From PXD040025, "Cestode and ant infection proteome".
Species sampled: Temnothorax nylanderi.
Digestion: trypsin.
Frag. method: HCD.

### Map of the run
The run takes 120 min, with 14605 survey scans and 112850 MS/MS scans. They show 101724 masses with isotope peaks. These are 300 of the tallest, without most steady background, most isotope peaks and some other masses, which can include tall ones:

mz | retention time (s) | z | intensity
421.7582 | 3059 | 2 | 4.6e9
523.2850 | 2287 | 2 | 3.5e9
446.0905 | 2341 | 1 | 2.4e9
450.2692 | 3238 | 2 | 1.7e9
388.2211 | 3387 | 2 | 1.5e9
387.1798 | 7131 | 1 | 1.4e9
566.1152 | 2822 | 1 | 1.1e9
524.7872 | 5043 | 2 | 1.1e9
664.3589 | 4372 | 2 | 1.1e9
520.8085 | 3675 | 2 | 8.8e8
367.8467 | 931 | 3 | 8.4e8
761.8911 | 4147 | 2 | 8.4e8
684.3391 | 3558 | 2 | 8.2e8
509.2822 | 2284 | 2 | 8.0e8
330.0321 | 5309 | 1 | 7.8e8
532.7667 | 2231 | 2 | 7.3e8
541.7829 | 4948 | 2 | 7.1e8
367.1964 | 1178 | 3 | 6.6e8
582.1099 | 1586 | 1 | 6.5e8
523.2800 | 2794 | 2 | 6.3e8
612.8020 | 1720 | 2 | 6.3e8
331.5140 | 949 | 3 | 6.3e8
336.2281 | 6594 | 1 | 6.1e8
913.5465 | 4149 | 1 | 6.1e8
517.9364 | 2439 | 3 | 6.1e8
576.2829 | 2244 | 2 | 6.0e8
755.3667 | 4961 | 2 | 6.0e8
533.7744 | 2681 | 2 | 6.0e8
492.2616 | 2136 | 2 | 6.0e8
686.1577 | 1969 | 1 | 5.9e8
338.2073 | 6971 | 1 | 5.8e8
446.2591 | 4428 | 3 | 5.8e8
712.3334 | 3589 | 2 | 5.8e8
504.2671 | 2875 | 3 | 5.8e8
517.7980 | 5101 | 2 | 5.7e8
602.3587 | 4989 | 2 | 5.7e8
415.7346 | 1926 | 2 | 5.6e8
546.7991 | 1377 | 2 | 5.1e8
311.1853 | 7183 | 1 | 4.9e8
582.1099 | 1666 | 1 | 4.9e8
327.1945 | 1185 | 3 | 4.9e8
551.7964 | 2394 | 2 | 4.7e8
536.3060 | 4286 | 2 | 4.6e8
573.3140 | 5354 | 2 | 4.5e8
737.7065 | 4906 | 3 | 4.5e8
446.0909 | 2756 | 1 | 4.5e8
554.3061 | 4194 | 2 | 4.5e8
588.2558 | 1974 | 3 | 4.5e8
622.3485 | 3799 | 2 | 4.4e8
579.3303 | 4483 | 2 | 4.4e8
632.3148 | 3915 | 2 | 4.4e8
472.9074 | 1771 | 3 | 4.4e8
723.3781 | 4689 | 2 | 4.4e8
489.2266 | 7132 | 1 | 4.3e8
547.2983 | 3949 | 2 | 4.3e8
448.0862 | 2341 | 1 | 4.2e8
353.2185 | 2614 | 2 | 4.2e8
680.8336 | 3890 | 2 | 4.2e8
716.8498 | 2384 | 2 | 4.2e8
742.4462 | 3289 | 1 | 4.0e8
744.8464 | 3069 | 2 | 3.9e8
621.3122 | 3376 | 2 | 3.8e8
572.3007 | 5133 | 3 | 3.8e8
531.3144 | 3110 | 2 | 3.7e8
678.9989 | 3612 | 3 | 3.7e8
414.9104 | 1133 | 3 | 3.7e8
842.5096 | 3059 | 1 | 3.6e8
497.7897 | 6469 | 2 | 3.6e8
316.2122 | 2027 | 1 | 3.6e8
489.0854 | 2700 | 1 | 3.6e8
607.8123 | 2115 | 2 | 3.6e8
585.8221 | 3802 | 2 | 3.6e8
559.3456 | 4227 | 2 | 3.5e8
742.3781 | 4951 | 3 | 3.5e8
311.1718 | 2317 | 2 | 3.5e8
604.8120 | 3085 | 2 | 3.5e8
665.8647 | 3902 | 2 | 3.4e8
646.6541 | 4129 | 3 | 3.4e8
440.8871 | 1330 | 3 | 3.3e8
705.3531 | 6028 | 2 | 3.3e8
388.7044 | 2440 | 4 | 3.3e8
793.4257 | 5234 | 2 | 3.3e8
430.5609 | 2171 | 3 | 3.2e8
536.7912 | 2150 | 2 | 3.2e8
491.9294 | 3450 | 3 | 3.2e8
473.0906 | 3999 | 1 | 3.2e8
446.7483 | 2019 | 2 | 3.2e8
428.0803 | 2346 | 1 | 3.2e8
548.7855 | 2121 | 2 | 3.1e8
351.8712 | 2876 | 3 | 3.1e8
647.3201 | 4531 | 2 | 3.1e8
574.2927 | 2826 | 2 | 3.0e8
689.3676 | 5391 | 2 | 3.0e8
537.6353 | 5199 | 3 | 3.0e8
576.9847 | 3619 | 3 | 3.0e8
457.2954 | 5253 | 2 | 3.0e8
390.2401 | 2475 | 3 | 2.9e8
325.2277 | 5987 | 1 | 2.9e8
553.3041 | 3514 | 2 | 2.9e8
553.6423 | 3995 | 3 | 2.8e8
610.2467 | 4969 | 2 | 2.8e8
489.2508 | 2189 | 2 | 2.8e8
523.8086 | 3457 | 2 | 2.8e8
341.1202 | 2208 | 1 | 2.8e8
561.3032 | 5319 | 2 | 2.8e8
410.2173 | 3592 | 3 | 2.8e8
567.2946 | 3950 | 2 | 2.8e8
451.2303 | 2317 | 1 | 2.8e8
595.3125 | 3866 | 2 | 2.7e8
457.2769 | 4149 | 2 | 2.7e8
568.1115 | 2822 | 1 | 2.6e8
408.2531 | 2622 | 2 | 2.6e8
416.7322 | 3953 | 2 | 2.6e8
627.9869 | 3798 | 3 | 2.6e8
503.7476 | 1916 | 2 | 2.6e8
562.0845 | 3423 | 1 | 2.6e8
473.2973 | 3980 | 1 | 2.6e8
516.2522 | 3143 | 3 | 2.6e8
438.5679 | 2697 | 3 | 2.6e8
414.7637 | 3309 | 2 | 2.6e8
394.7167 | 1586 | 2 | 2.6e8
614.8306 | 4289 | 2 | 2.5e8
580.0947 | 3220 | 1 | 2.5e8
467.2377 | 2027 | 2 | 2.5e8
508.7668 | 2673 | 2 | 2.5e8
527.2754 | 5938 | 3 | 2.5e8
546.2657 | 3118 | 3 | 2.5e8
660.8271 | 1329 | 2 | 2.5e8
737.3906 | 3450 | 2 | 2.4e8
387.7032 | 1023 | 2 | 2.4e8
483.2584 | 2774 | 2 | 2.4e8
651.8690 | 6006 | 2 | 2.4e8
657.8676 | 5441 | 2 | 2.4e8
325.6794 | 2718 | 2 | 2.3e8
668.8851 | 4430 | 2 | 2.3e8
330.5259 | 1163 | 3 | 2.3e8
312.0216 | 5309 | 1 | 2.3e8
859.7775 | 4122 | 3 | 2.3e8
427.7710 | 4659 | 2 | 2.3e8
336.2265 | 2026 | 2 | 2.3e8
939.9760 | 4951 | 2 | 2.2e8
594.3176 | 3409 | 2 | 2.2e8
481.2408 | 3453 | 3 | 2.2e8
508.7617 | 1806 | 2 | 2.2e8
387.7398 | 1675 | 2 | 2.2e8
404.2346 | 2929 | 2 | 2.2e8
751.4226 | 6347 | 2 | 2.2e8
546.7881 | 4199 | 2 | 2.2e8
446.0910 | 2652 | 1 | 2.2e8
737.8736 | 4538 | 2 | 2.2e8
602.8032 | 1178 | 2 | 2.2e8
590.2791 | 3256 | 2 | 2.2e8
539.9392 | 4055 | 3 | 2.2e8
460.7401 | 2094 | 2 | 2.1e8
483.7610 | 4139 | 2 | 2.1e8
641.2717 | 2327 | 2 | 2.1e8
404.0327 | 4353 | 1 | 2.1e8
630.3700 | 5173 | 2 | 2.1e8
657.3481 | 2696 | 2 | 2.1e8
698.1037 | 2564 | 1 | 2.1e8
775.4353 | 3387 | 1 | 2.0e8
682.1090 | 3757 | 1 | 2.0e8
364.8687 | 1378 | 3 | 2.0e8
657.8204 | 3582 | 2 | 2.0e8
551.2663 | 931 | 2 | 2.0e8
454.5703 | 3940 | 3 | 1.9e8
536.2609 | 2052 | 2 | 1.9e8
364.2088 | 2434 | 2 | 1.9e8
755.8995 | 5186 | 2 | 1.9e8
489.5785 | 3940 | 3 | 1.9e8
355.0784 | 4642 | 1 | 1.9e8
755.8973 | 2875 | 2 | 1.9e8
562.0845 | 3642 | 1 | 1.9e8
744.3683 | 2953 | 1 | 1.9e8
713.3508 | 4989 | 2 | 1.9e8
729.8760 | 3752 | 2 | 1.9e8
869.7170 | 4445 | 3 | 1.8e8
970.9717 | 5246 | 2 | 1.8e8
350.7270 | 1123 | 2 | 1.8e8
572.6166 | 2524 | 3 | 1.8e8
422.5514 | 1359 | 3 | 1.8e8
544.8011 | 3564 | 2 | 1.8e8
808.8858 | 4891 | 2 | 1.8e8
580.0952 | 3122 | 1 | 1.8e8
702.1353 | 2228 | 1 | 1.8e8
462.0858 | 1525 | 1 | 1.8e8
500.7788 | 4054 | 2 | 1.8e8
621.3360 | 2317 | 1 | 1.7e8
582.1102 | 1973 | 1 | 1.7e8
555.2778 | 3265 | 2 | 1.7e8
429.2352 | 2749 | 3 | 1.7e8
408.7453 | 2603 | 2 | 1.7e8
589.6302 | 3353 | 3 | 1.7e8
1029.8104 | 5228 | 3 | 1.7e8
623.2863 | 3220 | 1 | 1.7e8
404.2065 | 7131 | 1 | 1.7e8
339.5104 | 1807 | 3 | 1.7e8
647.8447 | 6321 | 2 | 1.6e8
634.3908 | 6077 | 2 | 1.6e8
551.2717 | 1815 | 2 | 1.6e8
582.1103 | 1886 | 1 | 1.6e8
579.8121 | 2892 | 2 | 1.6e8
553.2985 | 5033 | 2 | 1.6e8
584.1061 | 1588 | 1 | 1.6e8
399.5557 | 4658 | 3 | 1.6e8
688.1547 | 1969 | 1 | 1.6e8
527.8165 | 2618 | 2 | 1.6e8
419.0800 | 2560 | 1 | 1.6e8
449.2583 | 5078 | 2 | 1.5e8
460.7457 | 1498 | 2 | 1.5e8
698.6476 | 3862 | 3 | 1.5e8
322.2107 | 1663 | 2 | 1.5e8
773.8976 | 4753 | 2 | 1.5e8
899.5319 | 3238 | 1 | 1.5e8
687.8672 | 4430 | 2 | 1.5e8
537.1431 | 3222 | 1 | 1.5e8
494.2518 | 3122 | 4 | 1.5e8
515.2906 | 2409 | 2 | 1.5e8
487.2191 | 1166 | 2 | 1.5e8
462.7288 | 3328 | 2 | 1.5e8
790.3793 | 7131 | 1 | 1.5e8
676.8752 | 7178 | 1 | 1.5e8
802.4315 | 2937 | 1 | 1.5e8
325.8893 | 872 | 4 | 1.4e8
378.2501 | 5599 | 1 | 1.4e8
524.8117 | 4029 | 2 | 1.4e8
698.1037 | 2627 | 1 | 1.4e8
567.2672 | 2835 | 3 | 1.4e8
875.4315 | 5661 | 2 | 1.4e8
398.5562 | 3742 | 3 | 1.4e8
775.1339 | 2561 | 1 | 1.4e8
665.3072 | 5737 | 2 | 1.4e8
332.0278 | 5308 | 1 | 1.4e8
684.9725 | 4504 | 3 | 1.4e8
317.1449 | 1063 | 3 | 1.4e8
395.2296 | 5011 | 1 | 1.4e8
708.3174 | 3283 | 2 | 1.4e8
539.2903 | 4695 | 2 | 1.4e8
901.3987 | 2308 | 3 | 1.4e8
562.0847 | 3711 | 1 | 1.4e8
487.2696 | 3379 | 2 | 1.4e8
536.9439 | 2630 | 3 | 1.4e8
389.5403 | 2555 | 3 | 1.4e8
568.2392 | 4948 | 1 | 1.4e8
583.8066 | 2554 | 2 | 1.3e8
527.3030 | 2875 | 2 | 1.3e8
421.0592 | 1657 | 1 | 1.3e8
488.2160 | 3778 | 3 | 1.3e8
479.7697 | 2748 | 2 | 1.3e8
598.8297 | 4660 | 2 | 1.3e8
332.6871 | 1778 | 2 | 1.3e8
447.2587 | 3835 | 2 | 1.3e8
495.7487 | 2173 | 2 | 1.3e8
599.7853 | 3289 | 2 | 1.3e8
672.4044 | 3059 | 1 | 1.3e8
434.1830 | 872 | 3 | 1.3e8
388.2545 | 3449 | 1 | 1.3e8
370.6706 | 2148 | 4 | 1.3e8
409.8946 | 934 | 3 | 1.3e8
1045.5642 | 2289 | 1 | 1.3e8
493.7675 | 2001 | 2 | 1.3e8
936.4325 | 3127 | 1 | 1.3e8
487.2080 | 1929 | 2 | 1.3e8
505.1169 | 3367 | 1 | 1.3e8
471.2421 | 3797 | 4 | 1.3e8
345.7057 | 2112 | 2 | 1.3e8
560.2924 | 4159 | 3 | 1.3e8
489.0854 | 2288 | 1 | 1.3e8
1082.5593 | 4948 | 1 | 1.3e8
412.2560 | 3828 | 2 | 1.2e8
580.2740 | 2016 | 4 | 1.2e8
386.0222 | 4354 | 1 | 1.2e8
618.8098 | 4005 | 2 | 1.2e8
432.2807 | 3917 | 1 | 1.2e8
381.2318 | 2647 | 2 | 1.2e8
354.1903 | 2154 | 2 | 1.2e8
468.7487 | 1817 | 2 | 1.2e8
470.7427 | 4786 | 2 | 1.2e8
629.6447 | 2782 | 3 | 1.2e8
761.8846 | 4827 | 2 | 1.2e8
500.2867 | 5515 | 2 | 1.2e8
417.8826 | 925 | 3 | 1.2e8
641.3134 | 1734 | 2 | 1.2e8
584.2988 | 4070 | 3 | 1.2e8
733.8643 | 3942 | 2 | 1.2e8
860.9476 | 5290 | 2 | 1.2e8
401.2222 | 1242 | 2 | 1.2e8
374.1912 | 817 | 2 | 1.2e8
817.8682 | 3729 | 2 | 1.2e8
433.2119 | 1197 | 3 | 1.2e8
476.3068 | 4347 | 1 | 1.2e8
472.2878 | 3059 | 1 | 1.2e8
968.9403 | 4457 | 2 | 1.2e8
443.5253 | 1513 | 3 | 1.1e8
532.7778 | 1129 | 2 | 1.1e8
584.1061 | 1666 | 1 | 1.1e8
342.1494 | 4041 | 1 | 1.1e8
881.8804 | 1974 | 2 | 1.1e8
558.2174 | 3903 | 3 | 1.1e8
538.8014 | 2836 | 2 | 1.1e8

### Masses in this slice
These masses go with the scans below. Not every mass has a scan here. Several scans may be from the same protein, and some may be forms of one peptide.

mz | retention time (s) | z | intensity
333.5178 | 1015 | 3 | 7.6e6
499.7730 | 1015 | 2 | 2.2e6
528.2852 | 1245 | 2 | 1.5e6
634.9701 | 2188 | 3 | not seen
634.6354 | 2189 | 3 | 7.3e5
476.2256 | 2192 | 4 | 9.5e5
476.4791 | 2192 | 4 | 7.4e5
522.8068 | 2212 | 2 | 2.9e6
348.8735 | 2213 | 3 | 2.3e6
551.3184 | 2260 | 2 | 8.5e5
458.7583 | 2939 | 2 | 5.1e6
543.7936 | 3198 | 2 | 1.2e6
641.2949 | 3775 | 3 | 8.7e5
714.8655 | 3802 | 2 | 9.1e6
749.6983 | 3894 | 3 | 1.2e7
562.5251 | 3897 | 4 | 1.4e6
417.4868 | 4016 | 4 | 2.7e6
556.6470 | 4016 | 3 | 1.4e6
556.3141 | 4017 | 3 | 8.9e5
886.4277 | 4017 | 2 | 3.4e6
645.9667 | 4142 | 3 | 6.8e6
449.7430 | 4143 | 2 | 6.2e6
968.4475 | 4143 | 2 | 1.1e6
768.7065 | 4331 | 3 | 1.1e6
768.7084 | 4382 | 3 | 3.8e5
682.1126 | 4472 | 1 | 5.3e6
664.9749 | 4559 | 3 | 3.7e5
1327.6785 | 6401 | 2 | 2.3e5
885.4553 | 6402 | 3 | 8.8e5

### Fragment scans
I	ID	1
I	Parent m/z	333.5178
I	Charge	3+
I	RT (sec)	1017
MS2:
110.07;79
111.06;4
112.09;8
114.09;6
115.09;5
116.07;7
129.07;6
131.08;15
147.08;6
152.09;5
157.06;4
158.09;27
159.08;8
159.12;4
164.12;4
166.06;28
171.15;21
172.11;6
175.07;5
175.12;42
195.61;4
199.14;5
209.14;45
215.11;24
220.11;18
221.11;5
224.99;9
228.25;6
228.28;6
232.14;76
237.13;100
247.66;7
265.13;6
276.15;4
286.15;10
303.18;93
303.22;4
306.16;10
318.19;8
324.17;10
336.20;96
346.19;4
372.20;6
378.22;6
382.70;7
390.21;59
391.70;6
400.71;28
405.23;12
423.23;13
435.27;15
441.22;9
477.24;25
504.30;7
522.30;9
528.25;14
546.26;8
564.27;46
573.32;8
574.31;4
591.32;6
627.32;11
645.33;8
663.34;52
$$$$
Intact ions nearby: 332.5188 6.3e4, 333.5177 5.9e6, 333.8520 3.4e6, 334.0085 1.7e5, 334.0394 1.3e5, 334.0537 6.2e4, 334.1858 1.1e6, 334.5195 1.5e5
Suggested sequence: VVHVSSSAGR
Estimated confidence: 99%
Protein: carbonyl reductase (NADPH) (DBV15_11089, A0A4S2JD03, Temnothorax longispinosus)
Assigned peaks:
H immonium 110.07
R-NH3 immonium 112.09
AG internal 129.07
SA-CO internal 131.08
SS-CO internal 147.08
y3 2+ 152.09
SS-H2O internal 157.06
y1-NH3 158.09
SA internal 159.08
a2 171.15
SS internal 175.07
y1 175.12
y4 2+ 195.61
b2 199.14
VH-CO internal 209.14
y2-NH3 215.11
y2 232.14
VH internal 237.13
y3-NH3 286.15
y3 303.18
HVS-H2O internal 306.16
b3-H2O 318.19
HVS internal 324.17
b3 336.20
y4-H2O 372.20
y4 390.21
y8-H2O 2+ 391.70
y8 2+ 400.71
VHVS internal 423.23
b4 435.27
y5 477.24
b5-H2O 504.30
b5 522.30
y6-H2O 546.26
y6 564.27
b6-H2O 591.32
y7-H2O 645.33
y7 663.34

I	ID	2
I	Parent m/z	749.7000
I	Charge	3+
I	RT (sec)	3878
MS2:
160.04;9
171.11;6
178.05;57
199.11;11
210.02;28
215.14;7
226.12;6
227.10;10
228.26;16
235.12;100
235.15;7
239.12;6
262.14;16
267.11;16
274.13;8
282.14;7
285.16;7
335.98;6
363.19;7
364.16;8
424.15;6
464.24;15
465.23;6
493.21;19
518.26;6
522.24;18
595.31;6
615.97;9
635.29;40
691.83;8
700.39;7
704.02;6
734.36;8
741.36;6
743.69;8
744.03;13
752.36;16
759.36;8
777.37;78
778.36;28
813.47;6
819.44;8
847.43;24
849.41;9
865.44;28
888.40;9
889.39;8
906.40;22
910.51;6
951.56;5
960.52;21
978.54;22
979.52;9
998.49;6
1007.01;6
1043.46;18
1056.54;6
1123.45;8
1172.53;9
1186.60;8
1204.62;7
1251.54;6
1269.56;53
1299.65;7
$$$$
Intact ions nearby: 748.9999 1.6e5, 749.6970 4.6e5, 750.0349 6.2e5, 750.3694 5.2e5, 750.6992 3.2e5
Suggested sequence: HPTTIDSLLPEHEPTDTTDK
Estimated confidence: 99%
Protein: a variant or close relative of Uncharacterized protein (DBV15_02313, A0A4S2L448, Temnothorax longispinosus)
Assigned peaks:
PT-CO internal 171.11
PT internal 199.11
TI internal 215.14
PE internal 227.10
b2 235.12
y2 262.14
EH internal 267.11
y3 363.19
y4 464.24
PEHE internal 493.21
y9 2+ 522.24
y11 2+ 635.29
y12 2+ 691.83
b7-H2O 734.36
p-H2O 3+ 743.69
p-NH3 3+ 744.03
b7 752.36
y7-H2O 759.36
y7 777.37
b8-H2O 847.43
b8 865.44
y8-H2O 888.40
y8-NH3 889.39
y8 906.40
b9-H2O 960.52
b9 978.54
y18-NH3 2+ 998.49
y9 1043.46
b11-H2O 1186.60
b11 1204.62
y11-H2O 1251.54
y11 1269.56

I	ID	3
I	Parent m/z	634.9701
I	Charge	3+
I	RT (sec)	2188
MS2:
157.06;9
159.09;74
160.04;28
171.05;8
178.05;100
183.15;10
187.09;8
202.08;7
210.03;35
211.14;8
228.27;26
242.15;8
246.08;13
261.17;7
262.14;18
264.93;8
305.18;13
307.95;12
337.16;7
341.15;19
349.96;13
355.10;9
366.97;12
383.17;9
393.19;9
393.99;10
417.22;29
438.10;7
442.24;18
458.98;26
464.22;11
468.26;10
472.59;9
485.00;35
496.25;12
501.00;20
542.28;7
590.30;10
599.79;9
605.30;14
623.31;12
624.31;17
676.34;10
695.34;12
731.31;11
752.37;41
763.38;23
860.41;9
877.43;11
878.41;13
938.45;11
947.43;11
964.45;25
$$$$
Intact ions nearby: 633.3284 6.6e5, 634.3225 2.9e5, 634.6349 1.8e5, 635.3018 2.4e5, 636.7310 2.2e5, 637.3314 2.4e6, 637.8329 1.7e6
Suggested sequence: SGTHLQAGWSNSAYHASK at M+1
Estimated confidence: 99%
Protein: a variant or close relative of carbonyl reductase (NADPH) (DBV15_11089, A0A4S2JD03, Temnothorax longispinosus)
Assigned peaks:
W immonium 159.09
y3 305.18
b4 383.17
y4 442.24
a5 468.26
b5 496.25
y5 605.30
b6 624.31
y6 676.34
b8 752.37
y7 763.38
b9 938.45
y9-NH3 947.43
y9 964.45

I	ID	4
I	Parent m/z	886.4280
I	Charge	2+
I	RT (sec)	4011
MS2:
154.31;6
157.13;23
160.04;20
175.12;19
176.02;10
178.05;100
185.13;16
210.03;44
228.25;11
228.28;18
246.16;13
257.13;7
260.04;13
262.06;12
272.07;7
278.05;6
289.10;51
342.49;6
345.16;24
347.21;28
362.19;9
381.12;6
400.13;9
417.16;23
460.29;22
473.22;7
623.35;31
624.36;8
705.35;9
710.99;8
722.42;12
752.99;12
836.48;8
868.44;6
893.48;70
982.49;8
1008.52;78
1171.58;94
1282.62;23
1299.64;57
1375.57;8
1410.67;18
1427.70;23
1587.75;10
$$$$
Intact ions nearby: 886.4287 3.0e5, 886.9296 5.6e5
Suggested sequence: ALC(+57.02)QQYDGNVYLTAR
Estimated confidence: 99%
Protein: carbonyl reductase (NADPH) (DBV15_11089, A0A4S2JD03, Temnothorax longispinosus)
Assigned peaks:
a2 157.13
y1 175.12
b2 185.13
y2 246.16
QQ internal 257.13
C(+57.02)Q internal 289.10
b3 345.16
y3 347.21
C(+57.02)QQ internal 417.16
y4 460.29
b4 473.22
y5 623.35
y12-H2O 2+ 705.35
y6 722.42
y7 836.48
y8 893.48
y9 1008.52
y10 1171.58
y11-NH3 1282.62
y11 1299.64
y12-NH3 1410.67
y12 1427.70

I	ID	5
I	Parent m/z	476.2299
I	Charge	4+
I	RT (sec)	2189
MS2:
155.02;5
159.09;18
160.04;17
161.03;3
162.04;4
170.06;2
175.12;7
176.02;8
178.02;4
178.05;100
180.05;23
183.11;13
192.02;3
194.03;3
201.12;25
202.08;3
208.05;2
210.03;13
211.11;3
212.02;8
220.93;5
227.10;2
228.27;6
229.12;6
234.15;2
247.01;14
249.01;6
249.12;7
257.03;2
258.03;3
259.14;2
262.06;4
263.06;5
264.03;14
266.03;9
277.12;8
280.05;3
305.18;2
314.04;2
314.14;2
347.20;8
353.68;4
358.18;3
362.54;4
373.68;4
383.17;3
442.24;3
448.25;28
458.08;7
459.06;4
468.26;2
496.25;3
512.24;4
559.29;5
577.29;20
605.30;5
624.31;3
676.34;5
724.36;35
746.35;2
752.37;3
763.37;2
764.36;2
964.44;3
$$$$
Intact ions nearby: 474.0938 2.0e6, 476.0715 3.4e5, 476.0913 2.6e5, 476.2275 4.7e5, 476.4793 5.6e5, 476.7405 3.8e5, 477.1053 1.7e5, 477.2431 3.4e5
Suggested sequence: SGTHLQAGWSNSAYHASK
Estimated confidence: 90%
Protein: a variant or close relative of carbonyl reductase (NADPH) (DBV15_11089, A0A4S2JD03, Temnothorax longispinosus)
Assigned peaks:
W immonium 159.09
y2 234.15
y3 305.18
y7-NH3 2+ 373.68
b4 383.17
y4 442.24
a5 468.26
b5 496.25
y5 605.30
b6 624.31
y6 676.34
y7-NH3 746.35
b8 752.37
y7 763.37
y9 964.44
Likely co-fragmented peptide: EVFETATR, charge 2, m/z 476.74; its peaks: y1 175.12, b2 229.12, y3 347.20, y4 448.25, y5 577.29, y6 724.36

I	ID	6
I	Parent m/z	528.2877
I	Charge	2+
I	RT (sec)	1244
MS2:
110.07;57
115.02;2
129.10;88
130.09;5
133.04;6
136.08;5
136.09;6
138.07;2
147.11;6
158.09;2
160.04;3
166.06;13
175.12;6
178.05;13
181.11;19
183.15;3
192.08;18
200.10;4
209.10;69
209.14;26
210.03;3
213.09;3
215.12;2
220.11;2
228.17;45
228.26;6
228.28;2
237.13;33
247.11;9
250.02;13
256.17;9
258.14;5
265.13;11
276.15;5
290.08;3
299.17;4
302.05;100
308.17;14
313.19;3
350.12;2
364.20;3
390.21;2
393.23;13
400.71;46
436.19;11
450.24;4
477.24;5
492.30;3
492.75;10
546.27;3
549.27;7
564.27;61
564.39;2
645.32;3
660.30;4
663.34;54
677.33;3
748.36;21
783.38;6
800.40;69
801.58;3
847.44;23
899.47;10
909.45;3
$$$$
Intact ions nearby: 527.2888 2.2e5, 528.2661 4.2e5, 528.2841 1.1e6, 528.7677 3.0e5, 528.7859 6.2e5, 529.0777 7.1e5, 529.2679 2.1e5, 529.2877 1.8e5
Compared with scan 1, this peptide measures about 57.03 Da heavier. Recurring here: that scan's y1, y4, y5, y6, y7 and y8 2+. Moved by the same mass: scan 1's b2 to 256.17, b3 to 393.23, b4 to 492.30.
Suggested sequence: (+57.02)-VVHVSSSAGR
Estimated confidence: 80%
Other candidates: anything else (20%)
Protein: carbonyl reductase (NADPH) (DBV15_11089, A0A4S2JD03, Temnothorax longispinosus), if the peptide is right
Assigned peaks:
H immonium 110.07
a1 129.10
y1-NH3 158.09
y1 175.12
VH-CO internal 209.14
y2-NH3 215.12
a2 228.17
VH internal 237.13
b2 256.17
y4 390.21
b3 393.23
y8 2+ 400.71
y9 2+ 450.24
y5 477.24
b4 492.30
y6-H2O 546.27
y6 564.27
y7 663.34
y8-NH3 783.38
y8 800.40
y9 899.47

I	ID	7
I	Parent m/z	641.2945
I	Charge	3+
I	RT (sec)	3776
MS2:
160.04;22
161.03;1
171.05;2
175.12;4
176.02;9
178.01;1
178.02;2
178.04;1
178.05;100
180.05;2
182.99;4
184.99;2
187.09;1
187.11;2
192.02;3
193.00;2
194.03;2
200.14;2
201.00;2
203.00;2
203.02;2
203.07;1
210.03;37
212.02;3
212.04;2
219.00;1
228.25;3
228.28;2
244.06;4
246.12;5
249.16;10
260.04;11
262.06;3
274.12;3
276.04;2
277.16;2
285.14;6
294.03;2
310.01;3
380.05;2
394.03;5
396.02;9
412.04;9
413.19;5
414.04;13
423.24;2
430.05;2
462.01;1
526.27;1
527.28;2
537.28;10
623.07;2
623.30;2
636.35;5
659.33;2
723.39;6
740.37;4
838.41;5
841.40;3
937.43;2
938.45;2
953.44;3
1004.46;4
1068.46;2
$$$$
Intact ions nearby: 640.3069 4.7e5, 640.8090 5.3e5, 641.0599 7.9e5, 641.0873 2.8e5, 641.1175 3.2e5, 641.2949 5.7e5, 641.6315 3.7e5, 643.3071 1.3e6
Suggested sequence: FHQLDVNDDDSVNTFR
Estimated confidence: 90%
Protein: carbonyl reductase (NADPH) (DBV15_11089, A0A4S2JD03, Temnothorax longispinosus)
Assigned peaks:
y1 175.12
b2 285.14
b3 413.19
y3 423.24
b4 526.27
y4 537.28
b5-H2O 623.30
y5 636.35
y6 723.39
b6 740.37
y7 838.41
y8 953.44
y9 1068.46

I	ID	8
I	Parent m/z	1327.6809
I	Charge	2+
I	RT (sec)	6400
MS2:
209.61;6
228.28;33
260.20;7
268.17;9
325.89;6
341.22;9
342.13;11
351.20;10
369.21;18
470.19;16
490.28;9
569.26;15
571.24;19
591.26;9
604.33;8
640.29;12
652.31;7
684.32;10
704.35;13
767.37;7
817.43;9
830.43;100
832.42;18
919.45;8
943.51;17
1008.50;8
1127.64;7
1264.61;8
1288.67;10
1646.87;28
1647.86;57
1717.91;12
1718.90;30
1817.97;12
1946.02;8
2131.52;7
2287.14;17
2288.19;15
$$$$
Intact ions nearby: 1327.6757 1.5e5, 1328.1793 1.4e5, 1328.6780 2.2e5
Suggested sequence: GPLTPDEGAVAPVYC(+57.02)ALLPENTEIK
Estimated confidence: 90%
Protein: carbonyl reductase (NADPH) (DBV15_11089, A0A4S2JD03, Temnothorax longispinosus)
Assigned peaks:
y2 260.20
b3 268.17
b4-H2O 351.20
b4 369.21
PDEGA internal 470.19
y4 490.28
PDEGAV internal 569.26
PENTE internal 571.24
PVYC(+57.02)A internal 591.26
y5 604.33
PENTEI internal 684.32
PVYC(+57.02)AL internal 704.35
y7 830.43
b10-H2O 919.45
y8 943.51
b11 1008.50
y10 1127.64
y14 1646.87
y15 1717.91

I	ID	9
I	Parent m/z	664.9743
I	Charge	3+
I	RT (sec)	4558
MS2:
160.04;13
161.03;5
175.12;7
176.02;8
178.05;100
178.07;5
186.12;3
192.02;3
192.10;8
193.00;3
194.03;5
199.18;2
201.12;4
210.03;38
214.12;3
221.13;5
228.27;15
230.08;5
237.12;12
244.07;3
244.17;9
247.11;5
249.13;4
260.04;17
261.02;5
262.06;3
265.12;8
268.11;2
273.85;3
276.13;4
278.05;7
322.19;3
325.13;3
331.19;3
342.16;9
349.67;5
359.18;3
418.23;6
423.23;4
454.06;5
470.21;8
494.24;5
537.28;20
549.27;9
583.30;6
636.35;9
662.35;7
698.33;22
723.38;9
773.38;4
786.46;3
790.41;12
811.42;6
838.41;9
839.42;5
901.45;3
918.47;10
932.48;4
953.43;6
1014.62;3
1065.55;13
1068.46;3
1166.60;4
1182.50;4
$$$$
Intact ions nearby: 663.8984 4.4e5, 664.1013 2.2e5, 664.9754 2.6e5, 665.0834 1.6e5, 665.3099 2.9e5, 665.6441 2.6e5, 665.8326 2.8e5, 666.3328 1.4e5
Suggested sequence: (+57.02)-FHQLDINDDDSVNTFR
Estimated confidence: 50%
Other candidates: FH(+57.02)QLDINDDDSVNTFR (25%); anything else (25%)
Protein: carbonyl reductase (NADPH) (DBV15_11089, A0A4S2JD03, Temnothorax longispinosus), if the peptide is right
Assigned peaks (best match):
y1 175.12
y2 322.19
b2 342.16
b5 2+ 349.67
y3 423.23
b3 470.21
HQLD internal 494.24
y4 537.28
b4 583.30
y5 636.35
b5 698.33
y6 723.38
b6 811.42
y7 838.41
y8 953.43
y9 1068.46
y10 1182.50

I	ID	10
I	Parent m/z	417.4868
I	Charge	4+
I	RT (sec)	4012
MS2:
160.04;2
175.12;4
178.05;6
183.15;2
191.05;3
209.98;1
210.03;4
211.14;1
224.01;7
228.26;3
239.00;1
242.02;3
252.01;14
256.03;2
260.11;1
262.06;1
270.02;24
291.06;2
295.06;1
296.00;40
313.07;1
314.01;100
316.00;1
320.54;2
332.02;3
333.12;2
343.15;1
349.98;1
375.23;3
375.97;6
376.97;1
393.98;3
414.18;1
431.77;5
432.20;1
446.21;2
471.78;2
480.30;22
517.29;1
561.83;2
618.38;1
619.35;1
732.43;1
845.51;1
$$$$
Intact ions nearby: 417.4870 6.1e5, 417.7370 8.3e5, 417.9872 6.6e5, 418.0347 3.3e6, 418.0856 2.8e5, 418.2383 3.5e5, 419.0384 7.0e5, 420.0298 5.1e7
Suggested sequence: VC(+57.02)TALYPLLRPHAR
Estimated confidence: 99%
Protein: carbonyl reductase (NADPH) (DBV15_11089, A0A4S2JD03, Temnothorax longispinosus)
Assigned peaks:
y1 175.12
b2 260.11
y8 3+ 320.54
b3-H2O 343.15
y6 2+ 375.23
b4-H2O 414.18
y7 2+ 431.77
b4 432.20
y8-NH3 2+ 471.78
y8 2+ 480.30
y9 2+ 561.83
y10 2+ 618.38
y5-NH3 619.35
y6-NH3 732.43
y7-NH3 845.51

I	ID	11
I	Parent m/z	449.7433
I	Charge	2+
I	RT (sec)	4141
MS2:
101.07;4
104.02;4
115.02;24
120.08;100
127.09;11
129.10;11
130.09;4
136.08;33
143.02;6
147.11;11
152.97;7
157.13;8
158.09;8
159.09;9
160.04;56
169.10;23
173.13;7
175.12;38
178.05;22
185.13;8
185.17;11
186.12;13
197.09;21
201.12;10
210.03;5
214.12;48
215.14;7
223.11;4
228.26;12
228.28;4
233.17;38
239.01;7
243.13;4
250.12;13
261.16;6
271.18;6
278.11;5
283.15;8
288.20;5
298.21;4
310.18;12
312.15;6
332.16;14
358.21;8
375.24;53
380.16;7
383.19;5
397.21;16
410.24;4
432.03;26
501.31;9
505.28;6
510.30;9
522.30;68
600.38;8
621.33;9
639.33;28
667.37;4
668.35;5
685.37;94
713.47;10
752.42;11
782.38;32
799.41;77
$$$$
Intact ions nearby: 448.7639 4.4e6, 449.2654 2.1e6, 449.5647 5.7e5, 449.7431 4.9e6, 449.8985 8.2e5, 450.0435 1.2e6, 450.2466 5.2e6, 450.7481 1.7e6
Suggested sequence: VNYFSLR
Estimated confidence: 99%
Protein: carbonyl reductase (NADPH) (DBV15_11089, A0A4S2JD03, Temnothorax longispinosus)
Assigned peaks:
F immonium 120.08
Y immonium 136.08
y1-NH3 158.09
SL-CO internal 173.13
y1 175.12
a2 186.12
b2-NH3 197.09
SL internal 201.12
b2 214.12
NY-CO internal 250.12
y2-NH3 271.18
NY internal 278.11
y2 288.20
y3-NH3 358.21
y3 375.24
y4-NH3 505.28
y4 522.30
y5-NH3 668.35
y5 685.37
y6-NH3 782.38
y6 799.41
Likely co-fragmented peptide: FLEISYK, charge 2, m/z 450.25; its peaks: y1 147.11, b2 261.16, y2 310.18, y3 397.21, y4 510.30, y5 639.33, y6 752.42

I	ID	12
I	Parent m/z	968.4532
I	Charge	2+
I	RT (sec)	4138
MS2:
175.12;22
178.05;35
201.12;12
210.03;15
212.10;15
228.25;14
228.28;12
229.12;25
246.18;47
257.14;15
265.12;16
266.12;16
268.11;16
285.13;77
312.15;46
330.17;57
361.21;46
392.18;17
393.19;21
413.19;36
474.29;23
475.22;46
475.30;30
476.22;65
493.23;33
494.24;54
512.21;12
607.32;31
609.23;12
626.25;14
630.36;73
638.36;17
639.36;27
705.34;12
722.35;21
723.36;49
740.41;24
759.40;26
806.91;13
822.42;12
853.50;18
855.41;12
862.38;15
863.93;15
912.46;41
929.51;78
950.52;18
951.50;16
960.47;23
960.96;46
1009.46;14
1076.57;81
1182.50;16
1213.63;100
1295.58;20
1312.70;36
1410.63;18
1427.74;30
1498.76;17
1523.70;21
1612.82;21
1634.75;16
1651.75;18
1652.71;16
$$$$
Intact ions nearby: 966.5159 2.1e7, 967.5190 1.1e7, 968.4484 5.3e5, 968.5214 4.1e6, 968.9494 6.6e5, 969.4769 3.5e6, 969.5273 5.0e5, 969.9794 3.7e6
Suggested sequence: FHQLDINDDDSVNTFR
Estimated confidence: 90%
Protein: carbonyl reductase (NADPH) (DBV15_11089, A0A4S2JD03, Temnothorax longispinosus)
Assigned peaks:
y1 175.12
a2 257.14
b2 285.13
b3 413.19
y10 1182.50
y11 1295.58
y12 1410.63
y13 1523.70
y14-NH3 1634.75
y14 1651.75

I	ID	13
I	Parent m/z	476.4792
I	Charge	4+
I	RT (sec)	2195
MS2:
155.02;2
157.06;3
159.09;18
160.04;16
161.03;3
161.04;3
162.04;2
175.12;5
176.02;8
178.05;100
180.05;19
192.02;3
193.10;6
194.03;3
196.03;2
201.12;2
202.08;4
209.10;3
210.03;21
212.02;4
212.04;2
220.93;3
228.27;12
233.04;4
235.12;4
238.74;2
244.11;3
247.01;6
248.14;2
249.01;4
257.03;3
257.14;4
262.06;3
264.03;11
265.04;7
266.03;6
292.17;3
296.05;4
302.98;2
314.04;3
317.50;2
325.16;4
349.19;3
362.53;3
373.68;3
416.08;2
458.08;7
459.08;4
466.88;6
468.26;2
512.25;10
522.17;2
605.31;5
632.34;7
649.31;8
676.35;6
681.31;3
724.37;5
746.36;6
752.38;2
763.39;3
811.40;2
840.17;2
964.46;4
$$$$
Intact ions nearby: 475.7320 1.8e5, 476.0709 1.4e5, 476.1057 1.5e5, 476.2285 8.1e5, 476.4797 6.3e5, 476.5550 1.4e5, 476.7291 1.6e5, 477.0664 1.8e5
Suggested sequence: SGTHLQAGWSNSAYHASK at M+1
Estimated confidence: 75%
Other candidates: anything else (25%)
Protein: a variant or close relative of carbonyl reductase (NADPH) (DBV15_11089, A0A4S2JD03, Temnothorax longispinosus), if the peptide is right
Assigned peaks:
W immonium 159.09
y7-NH3 2+ 373.68
y5 605.31
b13 2+ 649.31
y6 676.35
y7-NH3 746.36
b8 752.38
y7 763.39
y9 964.46

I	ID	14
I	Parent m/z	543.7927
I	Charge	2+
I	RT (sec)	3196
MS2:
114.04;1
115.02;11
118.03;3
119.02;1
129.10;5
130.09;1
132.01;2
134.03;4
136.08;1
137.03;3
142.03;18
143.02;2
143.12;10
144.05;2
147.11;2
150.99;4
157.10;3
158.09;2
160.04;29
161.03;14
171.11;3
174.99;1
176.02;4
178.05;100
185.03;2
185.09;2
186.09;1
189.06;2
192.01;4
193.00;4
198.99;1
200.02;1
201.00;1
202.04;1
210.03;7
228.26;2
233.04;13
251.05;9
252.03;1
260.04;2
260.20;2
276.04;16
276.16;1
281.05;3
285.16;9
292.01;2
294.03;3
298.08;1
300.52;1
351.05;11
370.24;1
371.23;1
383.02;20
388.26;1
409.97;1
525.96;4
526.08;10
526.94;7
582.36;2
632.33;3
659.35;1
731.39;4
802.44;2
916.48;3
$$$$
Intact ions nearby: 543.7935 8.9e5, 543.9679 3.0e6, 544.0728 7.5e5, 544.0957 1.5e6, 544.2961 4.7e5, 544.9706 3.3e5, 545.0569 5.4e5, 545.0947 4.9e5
Suggested sequence: GLNAVNELEK
Estimated confidence: 90%
Protein: carbonyl reductase (NADPH) (DBV15_11089, A0A4S2JD03, Temnothorax longispinosus)
Assigned peaks:
y1-H2O 129.10
y1-NH3 130.09
a2 143.12
y1 147.11
b2 171.11
y2 276.16
b3 285.16
y3-H2O 371.23
y5 632.33
y6 731.39
y7 802.44
y8 916.48

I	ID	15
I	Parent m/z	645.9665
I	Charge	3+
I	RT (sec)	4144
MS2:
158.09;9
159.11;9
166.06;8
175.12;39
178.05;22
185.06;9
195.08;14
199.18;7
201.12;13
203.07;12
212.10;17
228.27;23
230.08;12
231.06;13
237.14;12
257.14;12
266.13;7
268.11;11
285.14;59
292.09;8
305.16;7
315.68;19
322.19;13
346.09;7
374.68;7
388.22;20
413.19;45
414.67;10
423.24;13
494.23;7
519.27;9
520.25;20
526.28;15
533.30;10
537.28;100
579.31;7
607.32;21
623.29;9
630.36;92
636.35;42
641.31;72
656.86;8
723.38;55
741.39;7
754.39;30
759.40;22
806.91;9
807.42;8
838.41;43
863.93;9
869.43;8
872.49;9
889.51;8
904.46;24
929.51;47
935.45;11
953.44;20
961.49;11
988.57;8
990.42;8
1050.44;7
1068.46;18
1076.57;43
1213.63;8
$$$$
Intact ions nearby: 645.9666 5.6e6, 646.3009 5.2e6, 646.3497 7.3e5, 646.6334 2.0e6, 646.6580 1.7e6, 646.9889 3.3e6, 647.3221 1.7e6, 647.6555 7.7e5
Same neutral mass as scan 12, at another charge and at about the same time. Shared peaks include scan 12's b2, b3 and y1.
Suggested sequence: FHQLDINDDDSVNTFR
Estimated confidence: 99%
Protein: carbonyl reductase (NADPH) (DBV15_11089, A0A4S2JD03, Temnothorax longispinosus)
Assigned peaks:
y1-NH3 158.09
y1 175.12
DS-H2O internal 185.06
DS internal 203.07
ND internal 230.08
DD internal 231.06
a2 257.14
HQ internal 266.13
b2 285.14
y2-NH3 305.16
y2 322.19
DDD internal 346.09
b3 413.19
HQLD internal 494.23
y4-H2O 519.27
y4-NH3 520.25
b4 526.28
y4 537.28
b5-H2O 623.29
y5 636.35
b5 641.31
y6 723.38
b6 754.39
y7 838.41
y8 953.44
y9-H2O 1050.44
y9 1068.46
Likely co-fragmented peptide: NPNNADVHFGLEPSASIR, charge 3, m/z 646.65; its peaks: b2 212.10, y5 533.30, y6 630.36, y7 759.40, y8 872.49, y9 929.51, y10 1076.57, y11 1213.63

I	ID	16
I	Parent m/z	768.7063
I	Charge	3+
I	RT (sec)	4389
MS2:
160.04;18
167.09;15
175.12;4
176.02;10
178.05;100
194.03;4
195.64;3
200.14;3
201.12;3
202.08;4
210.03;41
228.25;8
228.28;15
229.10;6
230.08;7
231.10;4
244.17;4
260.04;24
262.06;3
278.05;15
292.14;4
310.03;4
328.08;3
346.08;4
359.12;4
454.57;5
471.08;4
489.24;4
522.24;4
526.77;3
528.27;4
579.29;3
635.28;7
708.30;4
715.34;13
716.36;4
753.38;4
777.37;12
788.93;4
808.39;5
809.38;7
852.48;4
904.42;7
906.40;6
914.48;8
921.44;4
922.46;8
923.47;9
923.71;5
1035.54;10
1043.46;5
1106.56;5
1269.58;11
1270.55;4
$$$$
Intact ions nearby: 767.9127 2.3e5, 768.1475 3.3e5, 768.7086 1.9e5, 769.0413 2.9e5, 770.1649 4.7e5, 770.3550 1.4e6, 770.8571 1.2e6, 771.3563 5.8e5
Suggested sequence: (+57.02)-HPTTIDSLLPEHEPTDTTDK
Estimated confidence: 20%
Other candidates: H(+57.02)PTTIDSLLPEHEPTDTTDK (15%); anything else (65%)
Protein: a variant or close relative of Uncharacterized protein (DBV15_02313, A0A4S2L448, Temnothorax longispinosus), if the peptide is right
Assigned peaks (best match):
a1 167.09
b2 292.14
y9 2+ 522.24
y11 2+ 635.28
y7 777.37
b7 809.38
y8 906.40
b8 922.46
b9 1035.54
y9 1043.46
y11 1269.58

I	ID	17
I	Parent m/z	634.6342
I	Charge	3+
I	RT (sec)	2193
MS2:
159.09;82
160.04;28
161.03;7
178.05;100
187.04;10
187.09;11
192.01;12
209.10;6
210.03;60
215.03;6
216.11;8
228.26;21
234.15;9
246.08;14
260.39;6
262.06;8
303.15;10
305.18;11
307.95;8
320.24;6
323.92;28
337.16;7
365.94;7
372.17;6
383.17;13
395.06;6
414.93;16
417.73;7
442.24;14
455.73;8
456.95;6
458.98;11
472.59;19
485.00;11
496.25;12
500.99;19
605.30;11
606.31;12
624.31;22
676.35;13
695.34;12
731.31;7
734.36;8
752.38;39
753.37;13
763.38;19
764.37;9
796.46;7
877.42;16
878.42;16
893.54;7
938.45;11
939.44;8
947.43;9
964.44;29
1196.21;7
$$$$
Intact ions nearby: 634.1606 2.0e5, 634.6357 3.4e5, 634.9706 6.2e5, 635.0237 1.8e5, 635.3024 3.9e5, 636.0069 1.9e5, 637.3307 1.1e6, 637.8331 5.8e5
Same neutral mass as scan 5, at another charge and at about the same time. The peaks in common include that scan's b8, y2, y3, y4, y5, y6, y7 and y9.
Suggested sequence: SGTHLQAGWSNSAYHASK
Estimated confidence: 99%
Protein: a variant or close relative of carbonyl reductase (NADPH) (DBV15_11089, A0A4S2JD03, Temnothorax longispinosus)
Assigned peaks:
W immonium 159.09
y2 234.15
y5 2+ 303.15
y3 305.18
AYH internal 372.17
b4 383.17
y4 442.24
b5 496.25
y5 605.30
b6-H2O 606.31
b6 624.31
y6 676.35
b7 695.34
b8-H2O 734.36
b8 752.38
y7 763.38
y8 877.42
y8 M+1 878.42
b9 938.45
y9-NH3 947.43
y9 964.44

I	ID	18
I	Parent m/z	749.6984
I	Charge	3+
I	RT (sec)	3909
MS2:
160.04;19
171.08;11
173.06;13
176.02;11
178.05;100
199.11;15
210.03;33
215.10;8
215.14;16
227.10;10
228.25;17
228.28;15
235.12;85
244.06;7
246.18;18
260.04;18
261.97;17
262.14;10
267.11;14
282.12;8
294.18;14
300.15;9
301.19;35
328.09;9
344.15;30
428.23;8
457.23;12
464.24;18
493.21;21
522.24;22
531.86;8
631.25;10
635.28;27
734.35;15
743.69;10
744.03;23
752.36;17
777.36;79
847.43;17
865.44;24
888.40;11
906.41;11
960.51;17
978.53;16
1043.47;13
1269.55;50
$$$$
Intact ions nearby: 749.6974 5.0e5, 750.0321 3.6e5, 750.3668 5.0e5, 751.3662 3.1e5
Same precursor as scan 2. The peaks in common include that scan's y2, y4, y7, y8, y9, y9 2+, y11 and y11 2+.
Suggested sequence: HPTTIDSLLPEHEPTDTTDK
Estimated confidence: 90%
Protein: a variant or close relative of Uncharacterized protein (DBV15_02313, A0A4S2L448, Temnothorax longispinosus)
Assigned peaks:
PT internal 199.11
TI internal 215.14
PE internal 227.10
b2 235.12
y2 262.14
EH internal 267.11
PTT internal 300.15
y4 464.24
PEHE internal 493.21
y9 2+ 522.24
PTDTTD internal 631.25
y11 2+ 635.28
b7-H2O 734.35
p-H2O 3+ 743.69
p-NH3 3+ 744.03
b7 752.36
y7 777.36
b8-H2O 847.43
b8 865.44
y8-H2O 888.40
y8 906.41
b9-H2O 960.51
b9 978.53
y9 1043.47
y11 1269.55

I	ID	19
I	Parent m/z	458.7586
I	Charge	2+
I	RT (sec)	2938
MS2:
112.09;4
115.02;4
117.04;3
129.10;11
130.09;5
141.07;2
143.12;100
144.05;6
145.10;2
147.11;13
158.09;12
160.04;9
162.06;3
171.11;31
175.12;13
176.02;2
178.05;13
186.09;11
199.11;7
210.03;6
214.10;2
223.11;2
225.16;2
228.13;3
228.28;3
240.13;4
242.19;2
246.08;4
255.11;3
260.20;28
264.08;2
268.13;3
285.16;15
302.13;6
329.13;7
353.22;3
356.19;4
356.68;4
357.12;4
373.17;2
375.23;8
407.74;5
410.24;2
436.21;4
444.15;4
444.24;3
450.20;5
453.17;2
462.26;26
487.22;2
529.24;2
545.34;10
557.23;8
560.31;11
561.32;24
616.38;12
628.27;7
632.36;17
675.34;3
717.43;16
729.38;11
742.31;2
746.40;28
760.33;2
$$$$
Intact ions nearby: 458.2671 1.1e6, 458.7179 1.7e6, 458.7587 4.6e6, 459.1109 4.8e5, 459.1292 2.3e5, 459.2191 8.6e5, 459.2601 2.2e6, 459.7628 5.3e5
Suggested sequence: GLNAVSDLK
Estimated confidence: 99%
Protein: carbonyl reductase (NADPH) (DBV15_11089, A0A4S2JD03, Temnothorax longispinosus)
Assigned peaks:
y1-H2O 129.10
y1-NH3 130.09
a2 143.12
y1 147.11
NA-CO internal 158.09
b2 171.11
NA internal 186.09
LN internal 228.13
y2-H2O 242.19
y2 260.20
b3-NH3 268.13
b3 285.16
VSD internal 302.13
b4 356.19
AVSD internal 373.17
y3 375.23
y4-H2O 444.24
y4 462.26
y5 561.32
y6 632.36
y7-NH3 729.38
y7 746.40

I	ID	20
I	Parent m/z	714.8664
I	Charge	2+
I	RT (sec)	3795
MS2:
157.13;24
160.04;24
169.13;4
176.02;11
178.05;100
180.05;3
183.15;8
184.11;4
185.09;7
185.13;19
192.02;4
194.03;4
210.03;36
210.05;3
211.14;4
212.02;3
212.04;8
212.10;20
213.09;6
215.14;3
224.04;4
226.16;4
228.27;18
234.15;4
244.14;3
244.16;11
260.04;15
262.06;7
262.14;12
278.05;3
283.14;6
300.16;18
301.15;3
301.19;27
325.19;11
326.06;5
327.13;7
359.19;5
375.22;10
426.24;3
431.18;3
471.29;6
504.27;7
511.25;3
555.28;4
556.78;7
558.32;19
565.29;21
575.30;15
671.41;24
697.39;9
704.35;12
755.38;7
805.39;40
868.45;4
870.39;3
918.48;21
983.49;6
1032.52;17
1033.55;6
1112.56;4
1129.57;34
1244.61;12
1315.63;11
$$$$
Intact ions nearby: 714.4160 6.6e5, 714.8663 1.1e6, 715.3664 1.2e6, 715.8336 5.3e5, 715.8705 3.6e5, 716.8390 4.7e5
Suggested sequence: IADPNLTEAELDK
Estimated confidence: 99%
Protein: carbonyl reductase (NADPH) (DBV15_11089, A0A4S2JD03, Temnothorax longispinosus)
Assigned peaks:
a2 157.13
b2 185.13
y2 262.14
b3 300.16
PNL internal 325.19
DPN internal 327.13
y3 375.22
TEAE internal 431.18
y4 504.27
b5 511.25
y10-NH3 2+ 556.78
y10 2+ 565.29
y5 575.30
y6 704.35
y7 805.39
y8 918.48
y9 1032.52
y10-NH3 1112.56
y10 1129.57
y11 1244.61
y12 1315.63

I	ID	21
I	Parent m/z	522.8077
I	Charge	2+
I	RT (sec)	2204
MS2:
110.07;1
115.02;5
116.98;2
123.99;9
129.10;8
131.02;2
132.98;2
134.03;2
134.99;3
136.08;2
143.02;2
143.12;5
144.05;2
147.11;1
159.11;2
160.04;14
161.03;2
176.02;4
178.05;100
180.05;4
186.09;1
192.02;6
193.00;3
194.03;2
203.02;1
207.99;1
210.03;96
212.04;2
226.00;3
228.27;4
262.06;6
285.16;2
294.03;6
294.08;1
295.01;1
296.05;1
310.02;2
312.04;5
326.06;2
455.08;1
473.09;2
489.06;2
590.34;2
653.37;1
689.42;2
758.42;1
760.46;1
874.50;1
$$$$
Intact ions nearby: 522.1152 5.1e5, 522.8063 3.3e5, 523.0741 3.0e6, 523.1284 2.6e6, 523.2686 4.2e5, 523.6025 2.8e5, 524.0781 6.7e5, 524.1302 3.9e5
Compared with scan 19, the neutral mass is about 128.10 Da heavier. The peaks in common include that scan's b3 and y1. Moved by the same mass: that scan's y4 to 590.34 (y5 here), y5 to 689.42 (y6 here), y6 to 760.46 (y7 here), y7 to 874.50 (y8 here).
Suggested sequence: GLNAVSDLKK
Estimated confidence: 90%
Protein: carbonyl reductase (NADPH) (DBV15_11089, A0A4S2JD03, Temnothorax longispinosus)
Assigned peaks:
y1-H2O 129.10
a2 143.12
y1 147.11
b3 285.16
y5 590.34
y6 689.42
y7 760.46
y8 874.50

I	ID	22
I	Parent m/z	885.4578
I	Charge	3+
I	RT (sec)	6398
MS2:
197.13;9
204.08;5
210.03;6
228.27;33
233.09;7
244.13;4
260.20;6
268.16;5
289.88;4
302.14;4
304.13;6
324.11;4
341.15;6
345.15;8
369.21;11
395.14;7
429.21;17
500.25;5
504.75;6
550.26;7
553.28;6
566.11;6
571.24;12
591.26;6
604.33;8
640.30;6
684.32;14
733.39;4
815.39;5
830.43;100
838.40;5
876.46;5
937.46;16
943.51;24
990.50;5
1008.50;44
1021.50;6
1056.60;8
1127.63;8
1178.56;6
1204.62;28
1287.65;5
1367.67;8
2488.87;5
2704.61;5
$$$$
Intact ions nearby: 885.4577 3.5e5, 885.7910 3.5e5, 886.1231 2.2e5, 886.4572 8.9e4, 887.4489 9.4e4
The same neutral mass as scan 8, at another charge and at about the same time. Recurring here: scan 8's b3, b4, b11, y2, y5, y7, y8 and y10.
Suggested sequence: GPLTPDEGAVAPVYC(+57.02)ALLPENTEIK
Estimated confidence: 90%
Protein: carbonyl reductase (NADPH) (DBV15_11089, A0A4S2JD03, Temnothorax longispinosus)
Assigned peaks:
PV internal 197.13
y2 260.20
b3 268.16
PEN internal 341.15
b4 369.21
PENTE internal 571.24
PVYC(+57.02)A internal 591.26
y5 604.33
PENTEI internal 684.32
y7 830.43
b9 838.40
b10 937.46
y8 943.51
b11-H2O 990.50
b11 1008.50
y9 1056.60
y10 1127.63
b13 1204.62
y11 1287.65
b14 1367.67

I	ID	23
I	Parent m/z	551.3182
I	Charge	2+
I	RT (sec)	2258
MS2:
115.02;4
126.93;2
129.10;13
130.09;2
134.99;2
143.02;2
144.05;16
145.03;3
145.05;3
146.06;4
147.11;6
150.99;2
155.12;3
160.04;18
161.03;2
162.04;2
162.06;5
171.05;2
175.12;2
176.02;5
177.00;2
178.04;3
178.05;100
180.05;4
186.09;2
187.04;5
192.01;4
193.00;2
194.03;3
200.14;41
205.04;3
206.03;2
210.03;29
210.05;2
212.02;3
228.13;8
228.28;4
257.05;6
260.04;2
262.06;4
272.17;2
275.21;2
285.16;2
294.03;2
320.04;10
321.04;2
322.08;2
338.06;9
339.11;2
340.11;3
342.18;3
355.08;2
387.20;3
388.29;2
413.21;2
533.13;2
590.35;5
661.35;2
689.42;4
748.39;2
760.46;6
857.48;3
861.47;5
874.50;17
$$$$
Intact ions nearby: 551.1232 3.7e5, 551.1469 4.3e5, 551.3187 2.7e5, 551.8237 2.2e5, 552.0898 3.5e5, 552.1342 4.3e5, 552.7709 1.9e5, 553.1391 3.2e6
Against scan 21, this peptide measures about 57.02 Da heavier. Recurring here: scan 21's y1, y5, y6, y7 and y8. Shifted by that mass: scan 21's b3 to 342.18.
Suggested sequence: (+57.02)-GLNAVSDLKK
Estimated confidence: 70%
Other candidates: anything else (30%)
Protein: carbonyl reductase (NADPH) (DBV15_11089, A0A4S2JD03, Temnothorax longispinosus), if the peptide is right
Assigned peaks:
y1-H2O 129.10
y1-NH3 130.09
y1 147.11
a2 200.14
b2 228.13
y2 275.21
NAV internal 285.16
b3 342.18
y3 388.29
b4 413.21
y5 590.35
y6 689.42
y7 760.46
y8-NH3 857.48
y8 874.50

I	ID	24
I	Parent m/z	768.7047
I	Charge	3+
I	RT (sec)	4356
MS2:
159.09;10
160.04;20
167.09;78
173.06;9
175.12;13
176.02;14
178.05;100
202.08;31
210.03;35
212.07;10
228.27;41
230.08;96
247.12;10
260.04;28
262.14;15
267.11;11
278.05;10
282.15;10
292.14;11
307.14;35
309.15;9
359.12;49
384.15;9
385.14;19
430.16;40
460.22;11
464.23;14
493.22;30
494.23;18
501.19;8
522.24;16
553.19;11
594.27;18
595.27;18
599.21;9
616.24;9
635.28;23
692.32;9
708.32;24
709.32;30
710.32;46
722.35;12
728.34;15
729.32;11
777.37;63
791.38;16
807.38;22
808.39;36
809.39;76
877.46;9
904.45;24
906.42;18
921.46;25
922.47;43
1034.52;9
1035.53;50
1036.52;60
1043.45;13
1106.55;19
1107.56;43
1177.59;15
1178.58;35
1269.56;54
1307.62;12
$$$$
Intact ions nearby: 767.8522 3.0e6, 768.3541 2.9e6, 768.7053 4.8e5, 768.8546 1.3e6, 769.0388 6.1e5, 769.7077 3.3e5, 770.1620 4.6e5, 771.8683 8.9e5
Against scan 2, this peptide measures about 57.01 Da heavier. Recurring here: that scan's y2, y4, y7, y8, y9, y9 2+, y11 and y11 2+. Shifted by that mass: scan 2's b2 to 292.14, b7 to 809.39, b8 to 922.47, b9 to 1035.53.
Suggested sequence: H(+57.02)PTTIDSLLPEHEPTDTTDK
Estimated confidence: 50%
Other candidates: (+57.02)-HPTTIDSLLPEHEPTDTTDK (20%); anything else (30%)
Protein: a variant or close relative of Uncharacterized protein (DBV15_02313, A0A4S2L448, Temnothorax longispinosus), if the peptide is right
Assigned peaks (best match):
a1 167.09
y2 262.14
b2 292.14
y4 464.23
b4 494.23
y9 2+ 522.24
y11 2+ 635.28
b6 722.35
y7 777.37
b7-H2O 791.38
b7 809.39
b8-H2O 904.45
y8 906.42
b8 922.47
b9 1035.53
y9 1043.45
y11 1269.56

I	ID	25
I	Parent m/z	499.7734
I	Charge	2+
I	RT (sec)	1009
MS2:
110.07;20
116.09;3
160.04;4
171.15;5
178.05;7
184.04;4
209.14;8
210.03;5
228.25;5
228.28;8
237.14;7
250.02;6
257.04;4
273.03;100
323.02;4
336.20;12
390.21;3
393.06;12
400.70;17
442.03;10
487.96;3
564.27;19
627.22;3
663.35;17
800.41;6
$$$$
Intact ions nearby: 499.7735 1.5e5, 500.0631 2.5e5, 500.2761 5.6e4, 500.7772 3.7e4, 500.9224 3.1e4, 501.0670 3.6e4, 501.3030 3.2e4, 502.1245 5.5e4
The same neutral mass as scan 1, in a different charge state and at about the same time. Recurring here: scan 1's b3, y4, y6, y7 and y8 2+.
Suggested sequence: VVHVSSSAGR
Estimated confidence: 90%
Protein: carbonyl reductase (NADPH) (DBV15_11089, A0A4S2JD03, Temnothorax longispinosus)
Assigned peaks:
H immonium 110.07
a2 171.15
b3 336.20
y4 390.21
y8 2+ 400.70
y6 564.27
y7 663.35
y8 800.41

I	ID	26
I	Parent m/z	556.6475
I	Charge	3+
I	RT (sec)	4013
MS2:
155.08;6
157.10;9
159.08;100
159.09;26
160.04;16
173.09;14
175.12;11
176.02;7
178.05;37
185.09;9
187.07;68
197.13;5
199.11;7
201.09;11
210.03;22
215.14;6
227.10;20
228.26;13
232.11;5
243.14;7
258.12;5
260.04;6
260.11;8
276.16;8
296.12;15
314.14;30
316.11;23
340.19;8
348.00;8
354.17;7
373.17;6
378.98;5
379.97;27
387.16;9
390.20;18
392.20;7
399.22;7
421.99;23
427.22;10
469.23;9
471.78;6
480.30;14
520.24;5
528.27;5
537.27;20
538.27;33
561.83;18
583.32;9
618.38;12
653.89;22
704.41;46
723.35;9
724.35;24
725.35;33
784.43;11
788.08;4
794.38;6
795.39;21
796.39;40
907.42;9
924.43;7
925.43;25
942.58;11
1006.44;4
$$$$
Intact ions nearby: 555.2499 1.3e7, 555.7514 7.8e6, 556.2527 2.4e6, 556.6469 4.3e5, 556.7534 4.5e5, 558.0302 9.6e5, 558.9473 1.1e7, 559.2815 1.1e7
Suggested sequence: VC(+57.02)TALYPLLRPHAR at M+1
Estimated confidence: 90%
Protein: carbonyl reductase (NADPH) (DBV15_11089, A0A4S2JD03, Temnothorax longispinosus)
Assigned peaks:
y1 175.12
a2 232.11
b2 260.11
y8-NH3 2+ 471.78
y8 2+ 480.30
y9 2+ 561.83
y10 2+ 618.38
y11 2+ 653.89
y12 2+ 704.41
y13 2+ 784.43

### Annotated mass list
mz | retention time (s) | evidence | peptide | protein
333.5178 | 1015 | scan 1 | VVHVSSSAGR | carbonyl reductase (NADPH) (A0A4S2JD03)
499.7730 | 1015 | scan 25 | VVHVSSSAGR | carbonyl reductase (NADPH) (A0A4S2JD03)
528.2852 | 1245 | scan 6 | (+57.02)-VVHVSSSAGR (uncertain) | carbonyl reductase (NADPH) (A0A4S2JD03), if the peptide is right
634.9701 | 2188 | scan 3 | SGTHLQAGWSNSAYHASK at M+1 | a variant or close relative of carbonyl reductase (NADPH) (A0A4S2JD03)
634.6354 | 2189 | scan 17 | SGTHLQAGWSNSAYHASK | a variant or close relative of carbonyl reductase (NADPH) (A0A4S2JD03)
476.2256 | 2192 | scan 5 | SGTHLQAGWSNSAYHASK | a variant or close relative of carbonyl reductase (NADPH) (A0A4S2JD03)
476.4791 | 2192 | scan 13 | SGTHLQAGWSNSAYHASK at M+1 (uncertain) | a variant or close relative of carbonyl reductase (NADPH) (A0A4S2JD03), if the peptide is right
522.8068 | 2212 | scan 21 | GLNAVSDLKK | carbonyl reductase (NADPH) (A0A4S2JD03)
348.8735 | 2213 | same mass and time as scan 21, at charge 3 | GLNAVSDLKK | carbonyl reductase (NADPH) (A0A4S2JD03)
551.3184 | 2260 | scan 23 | (+57.02)-GLNAVSDLKK (uncertain) | carbonyl reductase (NADPH) (A0A4S2JD03), if the peptide is right
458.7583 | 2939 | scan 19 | GLNAVSDLK | carbonyl reductase (NADPH) (A0A4S2JD03)
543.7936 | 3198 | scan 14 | GLNAVNELEK | carbonyl reductase (NADPH) (A0A4S2JD03)
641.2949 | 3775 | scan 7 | FHQLDVNDDDSVNTFR | carbonyl reductase (NADPH) (A0A4S2JD03)
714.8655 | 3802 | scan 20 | IADPNLTEAELDK | carbonyl reductase (NADPH) (A0A4S2JD03)
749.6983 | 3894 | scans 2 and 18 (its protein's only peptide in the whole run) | HPTTIDSLLPEHEPTDTTDK | a variant or close relative of Uncharacterized protein (A0A4S2L448) (rests on one peptide)
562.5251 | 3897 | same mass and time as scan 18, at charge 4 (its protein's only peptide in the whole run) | HPTTIDSLLPEHEPTDTTDK | a variant or close relative of Uncharacterized protein (A0A4S2L448) (rests on one peptide)
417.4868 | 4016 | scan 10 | VC(+57.02)TALYPLLRPHAR | carbonyl reductase (NADPH) (A0A4S2JD03)
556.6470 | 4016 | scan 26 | VC(+57.02)TALYPLLRPHAR at M+1 | carbonyl reductase (NADPH) (A0A4S2JD03)
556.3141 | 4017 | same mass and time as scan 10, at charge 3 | VC(+57.02)TALYPLLRPHAR | carbonyl reductase (NADPH) (A0A4S2JD03)
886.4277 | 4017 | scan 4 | ALC(+57.02)QQYDGNVYLTAR | carbonyl reductase (NADPH) (A0A4S2JD03)
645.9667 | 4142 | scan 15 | FHQLDINDDDSVNTFR | carbonyl reductase (NADPH) (A0A4S2JD03)
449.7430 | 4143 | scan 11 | VNYFSLR | carbonyl reductase (NADPH) (A0A4S2JD03)
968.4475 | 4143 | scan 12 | FHQLDINDDDSVNTFR | carbonyl reductase (NADPH) (A0A4S2JD03)
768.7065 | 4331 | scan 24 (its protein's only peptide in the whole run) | H(+57.02)PTTIDSLLPEHEPTDTTDK (uncertain) | a variant or close relative of Uncharacterized protein (A0A4S2L448), if the peptide is right (rests on one peptide)
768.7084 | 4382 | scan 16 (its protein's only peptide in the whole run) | (+57.02)-HPTTIDSLLPEHEPTDTTDK (only a guess) | a variant or close relative of Uncharacterized protein (A0A4S2L448), if the peptide is right (rests on one peptide)
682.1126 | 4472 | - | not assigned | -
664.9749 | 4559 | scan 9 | (+57.02)-FHQLDINDDDSVNTFR (only a guess) | carbonyl reductase (NADPH) (A0A4S2JD03), if the peptide is right
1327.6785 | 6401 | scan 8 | GPLTPDEGAVAPVYC(+57.02)ALLPENTEIK | carbonyl reductase (NADPH) (A0A4S2JD03)
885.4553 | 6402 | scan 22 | GPLTPDEGAVAPVYC(+57.02)ALLPENTEIK | carbonyl reductase (NADPH) (A0A4S2JD03)

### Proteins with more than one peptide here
- Scans 1, 3, 4, 5, 7, 8, 10, 11, 12, 14, 15, 17, 19, 20, 21, 22, 25 and 26: 12 peptides of carbonyl reductase (NADPH) (DBV15_11089, A0A4S2JD03, Temnothorax longispinosus) or of its close relatives. Scans 6, 9, 13 and 23 may belong here too.